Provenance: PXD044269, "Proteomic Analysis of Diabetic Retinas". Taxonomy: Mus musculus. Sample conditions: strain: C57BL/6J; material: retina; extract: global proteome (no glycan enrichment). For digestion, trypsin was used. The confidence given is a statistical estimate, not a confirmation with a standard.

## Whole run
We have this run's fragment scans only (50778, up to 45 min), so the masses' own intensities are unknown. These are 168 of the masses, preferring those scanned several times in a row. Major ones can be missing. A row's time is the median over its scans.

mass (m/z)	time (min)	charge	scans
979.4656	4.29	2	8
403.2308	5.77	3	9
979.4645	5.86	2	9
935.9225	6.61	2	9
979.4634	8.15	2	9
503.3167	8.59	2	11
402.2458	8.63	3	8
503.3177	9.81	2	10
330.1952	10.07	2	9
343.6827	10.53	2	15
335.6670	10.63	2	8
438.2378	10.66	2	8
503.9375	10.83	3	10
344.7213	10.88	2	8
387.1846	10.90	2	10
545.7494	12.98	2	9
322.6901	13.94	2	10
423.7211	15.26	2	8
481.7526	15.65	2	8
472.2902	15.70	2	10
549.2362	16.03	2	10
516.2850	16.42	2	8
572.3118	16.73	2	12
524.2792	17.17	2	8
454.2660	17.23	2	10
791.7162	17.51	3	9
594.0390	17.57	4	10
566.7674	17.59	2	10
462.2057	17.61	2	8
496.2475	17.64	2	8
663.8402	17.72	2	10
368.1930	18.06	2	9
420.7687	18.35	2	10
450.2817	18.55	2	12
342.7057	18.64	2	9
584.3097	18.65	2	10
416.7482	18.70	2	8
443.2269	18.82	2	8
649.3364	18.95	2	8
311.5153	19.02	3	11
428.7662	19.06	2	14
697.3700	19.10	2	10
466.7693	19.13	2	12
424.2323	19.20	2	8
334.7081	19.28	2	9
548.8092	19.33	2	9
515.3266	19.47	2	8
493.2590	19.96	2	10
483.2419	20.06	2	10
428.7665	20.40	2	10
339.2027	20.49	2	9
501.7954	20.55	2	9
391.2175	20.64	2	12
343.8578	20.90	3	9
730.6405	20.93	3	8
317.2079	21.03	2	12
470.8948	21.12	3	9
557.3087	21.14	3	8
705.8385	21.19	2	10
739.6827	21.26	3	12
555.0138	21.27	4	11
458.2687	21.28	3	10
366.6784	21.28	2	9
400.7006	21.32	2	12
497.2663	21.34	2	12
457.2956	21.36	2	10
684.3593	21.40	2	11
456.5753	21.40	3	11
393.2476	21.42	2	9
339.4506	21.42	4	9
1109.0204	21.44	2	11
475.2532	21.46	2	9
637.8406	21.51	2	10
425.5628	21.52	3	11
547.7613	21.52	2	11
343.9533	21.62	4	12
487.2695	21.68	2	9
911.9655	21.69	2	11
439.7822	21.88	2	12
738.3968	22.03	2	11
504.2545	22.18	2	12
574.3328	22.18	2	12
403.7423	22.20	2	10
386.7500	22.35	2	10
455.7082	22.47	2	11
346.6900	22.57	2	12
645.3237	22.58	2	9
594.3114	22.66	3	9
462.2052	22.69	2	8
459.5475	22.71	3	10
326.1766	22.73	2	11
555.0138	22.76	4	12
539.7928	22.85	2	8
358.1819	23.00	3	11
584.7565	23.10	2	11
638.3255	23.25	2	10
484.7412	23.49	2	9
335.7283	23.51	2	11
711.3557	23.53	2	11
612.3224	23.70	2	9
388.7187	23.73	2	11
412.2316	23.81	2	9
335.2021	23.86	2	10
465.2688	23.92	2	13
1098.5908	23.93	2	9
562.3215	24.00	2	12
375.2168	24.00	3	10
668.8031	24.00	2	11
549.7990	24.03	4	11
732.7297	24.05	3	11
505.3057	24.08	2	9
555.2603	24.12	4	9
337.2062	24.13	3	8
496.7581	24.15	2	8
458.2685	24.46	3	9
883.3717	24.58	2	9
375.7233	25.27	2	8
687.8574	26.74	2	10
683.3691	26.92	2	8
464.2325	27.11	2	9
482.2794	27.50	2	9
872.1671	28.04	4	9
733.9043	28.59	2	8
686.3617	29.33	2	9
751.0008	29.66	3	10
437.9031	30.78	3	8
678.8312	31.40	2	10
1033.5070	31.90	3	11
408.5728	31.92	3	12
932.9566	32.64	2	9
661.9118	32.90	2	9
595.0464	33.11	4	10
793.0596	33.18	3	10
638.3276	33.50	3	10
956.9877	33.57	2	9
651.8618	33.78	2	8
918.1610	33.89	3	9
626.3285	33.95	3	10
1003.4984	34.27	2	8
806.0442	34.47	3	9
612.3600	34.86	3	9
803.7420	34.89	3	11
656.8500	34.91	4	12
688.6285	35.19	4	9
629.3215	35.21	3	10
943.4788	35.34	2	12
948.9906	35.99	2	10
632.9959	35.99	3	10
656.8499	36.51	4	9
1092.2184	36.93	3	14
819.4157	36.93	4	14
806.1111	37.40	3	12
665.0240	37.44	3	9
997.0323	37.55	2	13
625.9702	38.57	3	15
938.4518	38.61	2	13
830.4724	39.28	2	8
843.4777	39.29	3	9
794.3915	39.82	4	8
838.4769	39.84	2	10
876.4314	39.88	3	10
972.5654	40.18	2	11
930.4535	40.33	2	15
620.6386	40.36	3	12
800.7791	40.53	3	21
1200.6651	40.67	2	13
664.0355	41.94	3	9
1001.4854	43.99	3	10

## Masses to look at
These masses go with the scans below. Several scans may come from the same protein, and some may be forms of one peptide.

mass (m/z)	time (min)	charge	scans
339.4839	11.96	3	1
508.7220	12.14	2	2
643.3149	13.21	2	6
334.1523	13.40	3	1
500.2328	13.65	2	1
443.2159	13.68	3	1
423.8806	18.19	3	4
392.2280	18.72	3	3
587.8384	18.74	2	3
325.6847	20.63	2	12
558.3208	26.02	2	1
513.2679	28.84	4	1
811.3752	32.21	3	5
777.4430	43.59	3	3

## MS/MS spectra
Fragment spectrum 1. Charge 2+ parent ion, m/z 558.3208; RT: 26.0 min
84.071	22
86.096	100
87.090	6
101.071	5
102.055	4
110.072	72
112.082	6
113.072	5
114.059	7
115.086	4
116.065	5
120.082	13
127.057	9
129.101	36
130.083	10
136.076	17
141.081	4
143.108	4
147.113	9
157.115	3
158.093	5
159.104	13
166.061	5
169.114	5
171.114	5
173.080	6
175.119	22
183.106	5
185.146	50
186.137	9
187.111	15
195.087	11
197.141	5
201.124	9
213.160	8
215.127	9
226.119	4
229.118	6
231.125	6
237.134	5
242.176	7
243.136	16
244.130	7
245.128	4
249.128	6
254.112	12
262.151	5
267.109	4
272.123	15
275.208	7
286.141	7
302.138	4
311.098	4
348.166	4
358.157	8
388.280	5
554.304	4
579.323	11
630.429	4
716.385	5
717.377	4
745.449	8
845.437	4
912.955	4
What each peak is: 86.10 = immonium L/I | 102.06 = immonium E | 129.10 = y_1-H2O+ | 147.11 = y_1+ | 244.13 = a_3+ | 254.11 = b_3-H2O+ | 272.12 = b_3+ | 275.21 = y_2+ | 745.45 = y_6+
Sequence: [Acetyl]-AASVDLELKK
Assignment confidence: 99%

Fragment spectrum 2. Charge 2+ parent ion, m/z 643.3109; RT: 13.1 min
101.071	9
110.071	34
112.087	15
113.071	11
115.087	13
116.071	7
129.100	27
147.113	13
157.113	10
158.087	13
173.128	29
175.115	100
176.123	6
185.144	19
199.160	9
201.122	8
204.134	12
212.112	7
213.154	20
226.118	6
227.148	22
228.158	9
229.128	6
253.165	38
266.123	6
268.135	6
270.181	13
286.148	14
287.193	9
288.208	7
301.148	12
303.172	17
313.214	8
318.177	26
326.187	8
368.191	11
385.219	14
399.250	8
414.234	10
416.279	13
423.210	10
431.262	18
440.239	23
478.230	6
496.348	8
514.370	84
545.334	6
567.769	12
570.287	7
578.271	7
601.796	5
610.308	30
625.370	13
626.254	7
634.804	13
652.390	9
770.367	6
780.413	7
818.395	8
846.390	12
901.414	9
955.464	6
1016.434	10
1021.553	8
What each peak is: 101.07 = immonium Q | 110.07 = immonium H | 112.09 = immonium R-NH3 | 253.17 = b_2-NH3+ | 286.15 = y_2-NH3+ | 303.17 = y_2+ | 368.19 = b_3-NH3+ | 385.22 = b_3+ | 423.21 = y_3-NH3+ | 440.24 = y_3+ | 578.27 = y_8-NH3++ | 634.80 = p-NH3++ | 818.40 = a_6+ | 846.39 = b_6+ | 901.41 = y_6+ | 1016.43 = y_7+
Sequence: IRDM[Oxidation]QWHQR
Assignment confidence: 90%

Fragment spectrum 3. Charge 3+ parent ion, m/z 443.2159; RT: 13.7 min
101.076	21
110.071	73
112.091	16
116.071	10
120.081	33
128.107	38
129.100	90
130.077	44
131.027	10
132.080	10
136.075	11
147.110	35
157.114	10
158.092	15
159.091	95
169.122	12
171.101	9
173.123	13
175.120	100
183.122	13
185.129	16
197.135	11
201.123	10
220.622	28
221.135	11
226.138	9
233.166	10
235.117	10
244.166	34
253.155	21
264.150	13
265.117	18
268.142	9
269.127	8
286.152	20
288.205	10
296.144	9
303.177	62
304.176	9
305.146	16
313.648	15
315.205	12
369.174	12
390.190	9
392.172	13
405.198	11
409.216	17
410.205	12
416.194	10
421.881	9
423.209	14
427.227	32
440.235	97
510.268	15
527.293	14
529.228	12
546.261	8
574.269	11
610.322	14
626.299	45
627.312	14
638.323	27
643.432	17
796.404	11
Against scan 2, this peptide measures about 42.02 Da heavier. Recurring here: that scan's y_2+ and y_3+. Moved by the same mass: scan 2's b_3+ to 427.23.
What each peak is: 110.07 = immonium H | 128.11 = a_1+ | 158.09 = y_1-NH3+ | 159.09 = immonium W | 175.12 = y_1+ | 220.62 = y_3++ | 286.15 = y_2-NH3+ | 303.18 = y_2+ | 305.15 = y_4-NH3++ | 369.17 = y_5-NH3++ | 409.22 = b_3-H2O+ | 410.21 = b_3-NH3+ | 421.88 = p-CH4SO+++ | 423.21 = y_3-NH3+ | 427.23 = b_3+ | 440.24 = y_3+ | 510.27 = b_4-CH4SO+ | 574.27 = b_4+ | 638.32 = b_5-CH4SO+
Sequence: [Acetyl]-IRDM[Oxidation]QWHQR
Assignment confidence: 85%

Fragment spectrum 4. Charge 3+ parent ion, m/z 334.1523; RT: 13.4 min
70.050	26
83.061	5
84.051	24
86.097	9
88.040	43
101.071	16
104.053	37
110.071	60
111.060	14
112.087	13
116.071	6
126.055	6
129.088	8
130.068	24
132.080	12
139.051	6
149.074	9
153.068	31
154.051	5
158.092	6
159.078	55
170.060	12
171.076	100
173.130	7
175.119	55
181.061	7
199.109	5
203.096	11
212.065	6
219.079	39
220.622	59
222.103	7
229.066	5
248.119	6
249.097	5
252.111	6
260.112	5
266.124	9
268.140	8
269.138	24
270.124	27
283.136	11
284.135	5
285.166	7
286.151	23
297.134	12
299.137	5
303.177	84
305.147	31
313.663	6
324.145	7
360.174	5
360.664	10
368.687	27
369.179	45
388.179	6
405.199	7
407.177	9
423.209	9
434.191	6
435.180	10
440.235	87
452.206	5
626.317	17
Against scan 3, the neutral mass is about 327.19 Da lighter. Shared peaks include scan 3's y_1+, y_2+, y_3+ and y_3++.
What each peak is: 88.04 = a_1+ | 101.07 = immonium Q | 104.05 = immonium M | 110.07 = immonium H | 112.09 = immonium R-NH3 | 158.09 = y_1-NH3+ | 175.12 = y_1+ | 219.08 = a_2+ | 220.62 = y_3++ | 229.07 = b_2-H2O+ | 266.12 = internal HQ | 285.17 = y_2-H2O+ | 286.15 = y_2-NH3+ | 303.18 = y_2+ | 305.15 = y_4-NH3++ | 313.66 = y_4++ | 324.15 = internal WH | 369.18 = y_5-NH3++ | 423.21 = y_3-NH3+ | 440.24 = y_3+ | 452.21 = internal QWH | 626.32 = y_4+
Sequence: DMQWHQR
Assignment confidence: 99%

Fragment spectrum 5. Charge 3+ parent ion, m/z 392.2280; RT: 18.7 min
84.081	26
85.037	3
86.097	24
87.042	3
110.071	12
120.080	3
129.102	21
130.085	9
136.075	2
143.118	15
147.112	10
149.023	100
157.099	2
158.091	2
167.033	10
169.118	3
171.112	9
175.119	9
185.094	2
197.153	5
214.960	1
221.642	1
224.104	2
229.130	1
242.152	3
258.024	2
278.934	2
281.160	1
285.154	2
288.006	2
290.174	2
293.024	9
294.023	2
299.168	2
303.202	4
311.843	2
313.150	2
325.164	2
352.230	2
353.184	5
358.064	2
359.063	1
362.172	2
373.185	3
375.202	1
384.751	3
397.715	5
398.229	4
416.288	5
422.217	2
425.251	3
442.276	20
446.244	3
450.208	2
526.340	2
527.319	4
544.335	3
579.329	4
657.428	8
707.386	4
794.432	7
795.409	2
What each peak is: 86.10 = immonium L/I | 110.07 = immonium H | 143.12 = a_2+ | 158.09 = y_1-NH3+ | 171.11 = b_2+ | 175.12 = y_1+ | 221.64 = y_4++ | 229.13 = y_2-NH3+ | 290.17 = y_5++ | 313.15 = internal PSGA | 397.72 = y_8++ | 425.25 = y_4-NH3+ | 442.28 = y_4+ | 446.24 = y_9++ | 450.21 = internal PSGAH | 579.33 = y_5+ | 707.39 = y_7+ | 794.43 = y_8+
Sequence: AVIPSGAHPVAR
Assignment confidence: 99%

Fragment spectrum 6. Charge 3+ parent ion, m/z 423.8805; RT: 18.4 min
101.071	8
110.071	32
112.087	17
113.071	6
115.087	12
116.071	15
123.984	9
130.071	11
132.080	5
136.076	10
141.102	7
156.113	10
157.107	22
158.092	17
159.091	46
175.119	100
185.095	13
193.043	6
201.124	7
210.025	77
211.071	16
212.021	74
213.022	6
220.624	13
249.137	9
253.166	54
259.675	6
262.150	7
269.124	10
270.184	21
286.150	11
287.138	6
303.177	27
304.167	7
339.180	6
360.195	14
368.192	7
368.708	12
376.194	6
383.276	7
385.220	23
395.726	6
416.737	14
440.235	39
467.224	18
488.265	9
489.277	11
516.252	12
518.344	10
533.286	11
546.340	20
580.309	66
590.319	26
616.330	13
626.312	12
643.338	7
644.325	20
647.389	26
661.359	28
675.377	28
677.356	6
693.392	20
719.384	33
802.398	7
Against scan 2, this peptide measures about 15.99 Da lighter. Recurring here: scan 2's b_3+, y_2+ and y_3+.
What each peak is: 101.07 = immonium Q | 110.07 = immonium H | 112.09 = immonium R-NH3 | 157.11 = y_1-H2O+ | 158.09 = y_1-NH3+ | 159.09 = immonium W | 175.12 = y_1+ | 220.62 = y_3++ | 253.17 = b_2-NH3+ | 286.15 = y_2-NH3+ | 303.18 = y_2+ | 368.19 = b_3-NH3+ | 385.22 = b_3+ | 440.24 = y_3+ | 488.27 = a_4+ | 516.25 = b_4+ | 626.31 = y_4+ | 644.33 = b_5+
Sequence: IRDMQWHQR
Assignment confidence: 99%

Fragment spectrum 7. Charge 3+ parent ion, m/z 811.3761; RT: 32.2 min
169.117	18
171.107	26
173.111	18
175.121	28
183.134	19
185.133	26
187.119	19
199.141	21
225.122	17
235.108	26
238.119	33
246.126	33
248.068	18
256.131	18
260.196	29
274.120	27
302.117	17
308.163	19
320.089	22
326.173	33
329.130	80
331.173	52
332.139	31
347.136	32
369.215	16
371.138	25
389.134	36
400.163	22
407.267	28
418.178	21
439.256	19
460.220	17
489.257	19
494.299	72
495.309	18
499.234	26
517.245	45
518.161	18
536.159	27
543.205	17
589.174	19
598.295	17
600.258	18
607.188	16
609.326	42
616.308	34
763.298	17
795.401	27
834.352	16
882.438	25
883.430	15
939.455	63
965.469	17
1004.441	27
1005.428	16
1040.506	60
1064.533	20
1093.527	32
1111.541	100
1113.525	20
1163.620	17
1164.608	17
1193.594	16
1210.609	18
What each peak is: 235.11 = internal SF | 246.13 = internal C[Carbamidomethyl]L-CO | 248.07 = internal SC[Carbamidomethyl] | 260.20 = y_2+ | 274.12 = internal C[Carbamidomethyl]L | 320.09 = internal DGM[Oxidation] | 329.13 = b_3-H2O+ | 347.14 = b_3+ | 407.27 = y_3+ | 418.18 = internal SC[Carbamidomethyl]LG | 460.22 = b_4+ | 494.30 = y_4+ | 499.23 = b_5-H2O+ | 517.25 = b_5+ | 598.30 = b_6-H2O+ | 609.33 = y_5+ | 616.31 = b_6+ | 795.40 = y_6+ | 882.44 = y_7+ | 939.46 = y_8+ | 1004.44 = b_10+ | 1040.51 = y_9+ | 1093.53 = y_10-H2O+ | 1111.54 = y_10+ | 1193.59 = y_11-NH3+ | 1210.61 = y_11+
Sequence: VSC[Carbamidomethyl]LGVTDDGM[Oxidation]AVATGSWDSFLK
Assignment confidence: 99%

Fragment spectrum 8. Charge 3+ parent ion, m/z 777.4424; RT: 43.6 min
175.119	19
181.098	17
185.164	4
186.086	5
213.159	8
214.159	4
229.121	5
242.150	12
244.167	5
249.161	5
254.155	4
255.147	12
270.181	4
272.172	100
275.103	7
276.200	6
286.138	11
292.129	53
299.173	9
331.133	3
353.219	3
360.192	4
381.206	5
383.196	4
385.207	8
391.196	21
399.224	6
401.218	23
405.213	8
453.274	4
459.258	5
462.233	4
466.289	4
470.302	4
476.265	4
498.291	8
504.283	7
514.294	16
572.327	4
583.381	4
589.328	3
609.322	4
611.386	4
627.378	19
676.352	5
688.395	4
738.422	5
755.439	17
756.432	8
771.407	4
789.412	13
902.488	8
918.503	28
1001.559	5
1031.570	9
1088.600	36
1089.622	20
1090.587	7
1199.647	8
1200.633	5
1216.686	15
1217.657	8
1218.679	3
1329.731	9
What each peak is: 175.12 = y_1+ | 185.16 = internal VL-CO | 186.09 = internal QG | 213.16 = internal VL | 242.15 = internal LQ | 255.15 = y_2-NH3+ | 270.18 = internal GLV | 272.17 = y_2+ | 275.10 = b_2-NH3+ | 286.14 = internal LDG | 292.13 = b_2+ | 383.20 = y_3-H2O+ | 385.21 = internal DGLV | 391.20 = b_3+ | 399.22 = internal LLDG | 401.22 = y_3+ | 405.21 = internal LYQ | 462.23 = internal QGLY | 504.28 = b_4+ | 514.29 = y_4+ | 627.38 = y_5+ | 738.42 = y_6-NH3+ | 755.44 = y_6+ | 771.41 = b_7-H2O+ | 789.41 = b_7+ | 902.49 = b_8+ | 918.50 = y_7+ | 1001.56 = b_9+ | 1031.57 = y_8+ | 1088.60 = y_9+ | 1199.65 = y_10-NH3+ | 1216.69 = y_10+ | 1329.73 = y_11+
Sequence: YQVLLDGLVLQGLYQLLEPR
Assignment confidence: 99%

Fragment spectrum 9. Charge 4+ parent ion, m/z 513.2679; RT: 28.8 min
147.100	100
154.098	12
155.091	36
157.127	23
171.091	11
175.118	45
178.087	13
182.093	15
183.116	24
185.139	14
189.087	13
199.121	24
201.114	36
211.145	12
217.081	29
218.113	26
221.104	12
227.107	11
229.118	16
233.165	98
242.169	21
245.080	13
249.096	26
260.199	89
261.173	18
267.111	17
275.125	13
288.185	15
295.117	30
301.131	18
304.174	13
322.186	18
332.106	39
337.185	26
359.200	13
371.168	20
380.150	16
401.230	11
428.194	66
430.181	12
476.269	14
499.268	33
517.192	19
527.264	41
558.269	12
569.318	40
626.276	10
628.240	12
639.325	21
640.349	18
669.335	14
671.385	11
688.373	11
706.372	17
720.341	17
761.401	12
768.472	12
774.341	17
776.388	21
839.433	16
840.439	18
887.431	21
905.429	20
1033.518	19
What each peak is: 233.17 = a_2+ | 260.20 = y_2+ | 332.11 = internal SED | 476.27 = y_4+ | 639.33 = y_5+ | 706.37 = b_12++ | 774.34 = b_7-NH3+ | 776.39 = y_6+ | 887.43 = b_8-NH3+ | 905.43 = y_7+ | 1033.52 = y_8+
Sequence: FLQASEDLLKEHYTDLK
Assignment confidence: 90%

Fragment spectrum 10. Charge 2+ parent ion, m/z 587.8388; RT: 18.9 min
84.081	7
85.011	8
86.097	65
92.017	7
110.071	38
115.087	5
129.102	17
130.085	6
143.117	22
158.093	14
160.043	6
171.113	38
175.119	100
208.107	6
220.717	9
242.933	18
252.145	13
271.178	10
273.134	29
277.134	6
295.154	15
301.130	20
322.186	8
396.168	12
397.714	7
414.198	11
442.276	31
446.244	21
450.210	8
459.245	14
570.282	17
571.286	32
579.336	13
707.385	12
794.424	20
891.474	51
The same neutral mass as scan 5, at another charge and at about the same time. The peaks in common include that scan's b_2+, y_1+, y_4+, y_5+, y_7+, y_8+, y_8++ and y_9++.
What each peak is: 86.10 = immonium L/I | 110.07 = immonium H | 143.12 = a_2+ | 158.09 = y_1-NH3+ | 171.11 = b_2+ | 175.12 = y_1+ | 397.71 = y_8++ | 442.28 = y_4+ | 446.24 = y_9++ | 450.21 = internal PSGAH | 579.34 = y_5+ | 707.39 = y_7+ | 794.42 = y_8+ | 891.47 = y_9+
Sequence: AVIPSGAHPVAR
Assignment confidence: 99%

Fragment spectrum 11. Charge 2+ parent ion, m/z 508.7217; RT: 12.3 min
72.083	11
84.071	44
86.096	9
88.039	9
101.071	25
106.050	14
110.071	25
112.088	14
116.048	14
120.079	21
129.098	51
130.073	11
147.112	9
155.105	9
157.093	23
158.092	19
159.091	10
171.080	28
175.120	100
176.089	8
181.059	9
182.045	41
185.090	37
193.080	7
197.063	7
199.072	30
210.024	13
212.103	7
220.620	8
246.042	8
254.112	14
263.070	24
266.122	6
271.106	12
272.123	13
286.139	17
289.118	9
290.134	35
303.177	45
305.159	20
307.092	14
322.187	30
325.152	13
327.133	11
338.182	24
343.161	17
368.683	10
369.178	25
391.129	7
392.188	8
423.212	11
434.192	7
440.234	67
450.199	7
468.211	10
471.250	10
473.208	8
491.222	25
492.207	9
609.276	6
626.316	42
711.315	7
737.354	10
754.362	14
Compared with scan 4, this peptide measures about 15.99 Da heavier. Shared peaks include that scan's y_1+, y_2+, y_3+ and y_4+.
What each peak is: 88.04 = a_1+ | 101.07 = immonium Q | 110.07 = immonium H | 112.09 = immonium R-NH3 | 158.09 = y_1-NH3+ | 159.09 = immonium W | 175.12 = y_1+ | 199.07 = b_2-CH4SO+ | 263.07 = b_2+ | 303.18 = y_2+ | 327.13 = b_3-CH4SO+ | 369.18 = y_5-NH3++ | 391.13 = b_3+ | 423.21 = y_3-NH3+ | 440.23 = y_3+ | 626.32 = y_4+ | 737.35 = y_5-NH3+
Sequence: DM[Oxidation]QWHQR
Assignment confidence: 99%

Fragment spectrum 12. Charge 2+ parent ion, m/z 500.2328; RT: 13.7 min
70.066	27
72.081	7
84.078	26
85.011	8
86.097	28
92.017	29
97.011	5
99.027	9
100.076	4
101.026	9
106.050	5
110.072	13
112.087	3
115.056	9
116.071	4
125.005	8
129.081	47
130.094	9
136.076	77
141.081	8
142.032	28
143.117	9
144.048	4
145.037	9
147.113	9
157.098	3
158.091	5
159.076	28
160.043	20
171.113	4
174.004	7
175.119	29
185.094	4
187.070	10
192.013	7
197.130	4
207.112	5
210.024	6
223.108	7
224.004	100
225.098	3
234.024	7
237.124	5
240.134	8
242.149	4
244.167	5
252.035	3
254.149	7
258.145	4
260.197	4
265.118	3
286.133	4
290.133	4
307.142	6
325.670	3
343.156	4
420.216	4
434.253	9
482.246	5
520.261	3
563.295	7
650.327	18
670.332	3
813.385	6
What each peak is: 112.09 = immonium R-NH3 | 136.08 = immonium Y | 158.09 = y_1-NH3+ | 159.08 = a_2+ | 175.12 = y_1+ | 187.07 = b_2+ | 325.67 = y_5++ | 434.25 = y_3+ | 563.30 = y_4+ | 650.33 = y_5+ | 813.39 = y_6+
Sequence: DAYSEMKR
Assignment confidence: 99%

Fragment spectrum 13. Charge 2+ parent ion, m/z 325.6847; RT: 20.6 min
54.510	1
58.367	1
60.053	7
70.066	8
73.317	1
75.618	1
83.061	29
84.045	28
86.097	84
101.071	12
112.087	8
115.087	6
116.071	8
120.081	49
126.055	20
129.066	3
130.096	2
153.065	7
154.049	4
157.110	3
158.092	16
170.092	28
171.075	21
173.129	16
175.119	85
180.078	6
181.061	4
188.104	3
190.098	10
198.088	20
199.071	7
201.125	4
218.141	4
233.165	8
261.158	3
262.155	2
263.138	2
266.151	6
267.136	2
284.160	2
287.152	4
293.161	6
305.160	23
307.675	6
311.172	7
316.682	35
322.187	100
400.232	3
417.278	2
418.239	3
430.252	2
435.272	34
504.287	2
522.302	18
What each peak is: -
Sequence: no confident match

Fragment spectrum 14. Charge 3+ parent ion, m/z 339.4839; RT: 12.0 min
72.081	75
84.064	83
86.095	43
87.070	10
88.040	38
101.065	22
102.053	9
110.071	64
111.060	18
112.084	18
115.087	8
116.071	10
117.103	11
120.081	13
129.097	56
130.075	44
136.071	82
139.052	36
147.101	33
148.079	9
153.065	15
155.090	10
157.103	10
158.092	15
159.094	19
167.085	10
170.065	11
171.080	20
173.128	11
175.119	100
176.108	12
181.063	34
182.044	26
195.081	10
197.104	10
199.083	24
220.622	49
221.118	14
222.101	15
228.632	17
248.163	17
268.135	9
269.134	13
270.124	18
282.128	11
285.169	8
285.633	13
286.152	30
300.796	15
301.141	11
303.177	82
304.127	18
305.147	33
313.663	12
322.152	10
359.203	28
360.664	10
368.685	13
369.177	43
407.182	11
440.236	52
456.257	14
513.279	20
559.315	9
The same neutral mass as scan 11, in a different charge state and at about the same time. Recurring here: that scan's y_1+, y_2+ and y_3+.
What each peak is: 88.04 = a_1+ | 110.07 = immonium H | 158.09 = y_1-NH3+ | 159.09 = immonium W | 175.12 = y_1+ | 220.62 = y_3++ | 285.17 = y_2-H2O+ | 286.15 = y_2-NH3+ | 301.14 = y_6+++ | 303.18 = y_2+ | 305.15 = y_4-NH3++ | 313.66 = y_4++ | 369.18 = y_5-NH3++ | 440.24 = y_3+
Sequence: DM[Oxidation]QWHQR
Assignment confidence: 99%

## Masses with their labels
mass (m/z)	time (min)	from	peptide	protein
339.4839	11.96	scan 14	DM[Oxidation]QWHQR	Crybb2
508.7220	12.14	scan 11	DM[Oxidation]QWHQR	Crybb2
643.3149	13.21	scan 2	IRDM[Oxidation]QWHQR	Crybb2
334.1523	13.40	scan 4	DMQWHQR	Crybb2
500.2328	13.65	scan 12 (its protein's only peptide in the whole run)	DAYSEMKR	Tmem35a (rests on one peptide)
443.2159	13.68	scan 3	[Acetyl]-IRDM[Oxidation]QWHQR	Crybb2
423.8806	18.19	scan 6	IRDMQWHQR	Crybb2
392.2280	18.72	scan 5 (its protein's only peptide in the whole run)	AVIPSGAHPVAR	Lage3 (rests on one peptide)
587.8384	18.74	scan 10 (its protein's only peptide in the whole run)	AVIPSGAHPVAR	Lage3 (rests on one peptide)
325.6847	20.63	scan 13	unlabelled	-
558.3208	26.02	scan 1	[Acetyl]-AASVDLELKK	Pfdn1
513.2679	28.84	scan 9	FLQASEDLLKEHYTDLK	Nme1
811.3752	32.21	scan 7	VSC[Carbamidomethyl]LGVTDDGM[Oxidation]AVATGSWDSFLK	Gnb1 (or a close relative)
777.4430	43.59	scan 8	YQVLLDGLVLQGLYQLLEPR	Atp6v1e1

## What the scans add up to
- Scans 2, 3, 4, 6, 11 and 14: 2 peptides of Beta-crystallin B2 (Crybb2, P62696). These scans cover residues 190-198 of its 205 residues.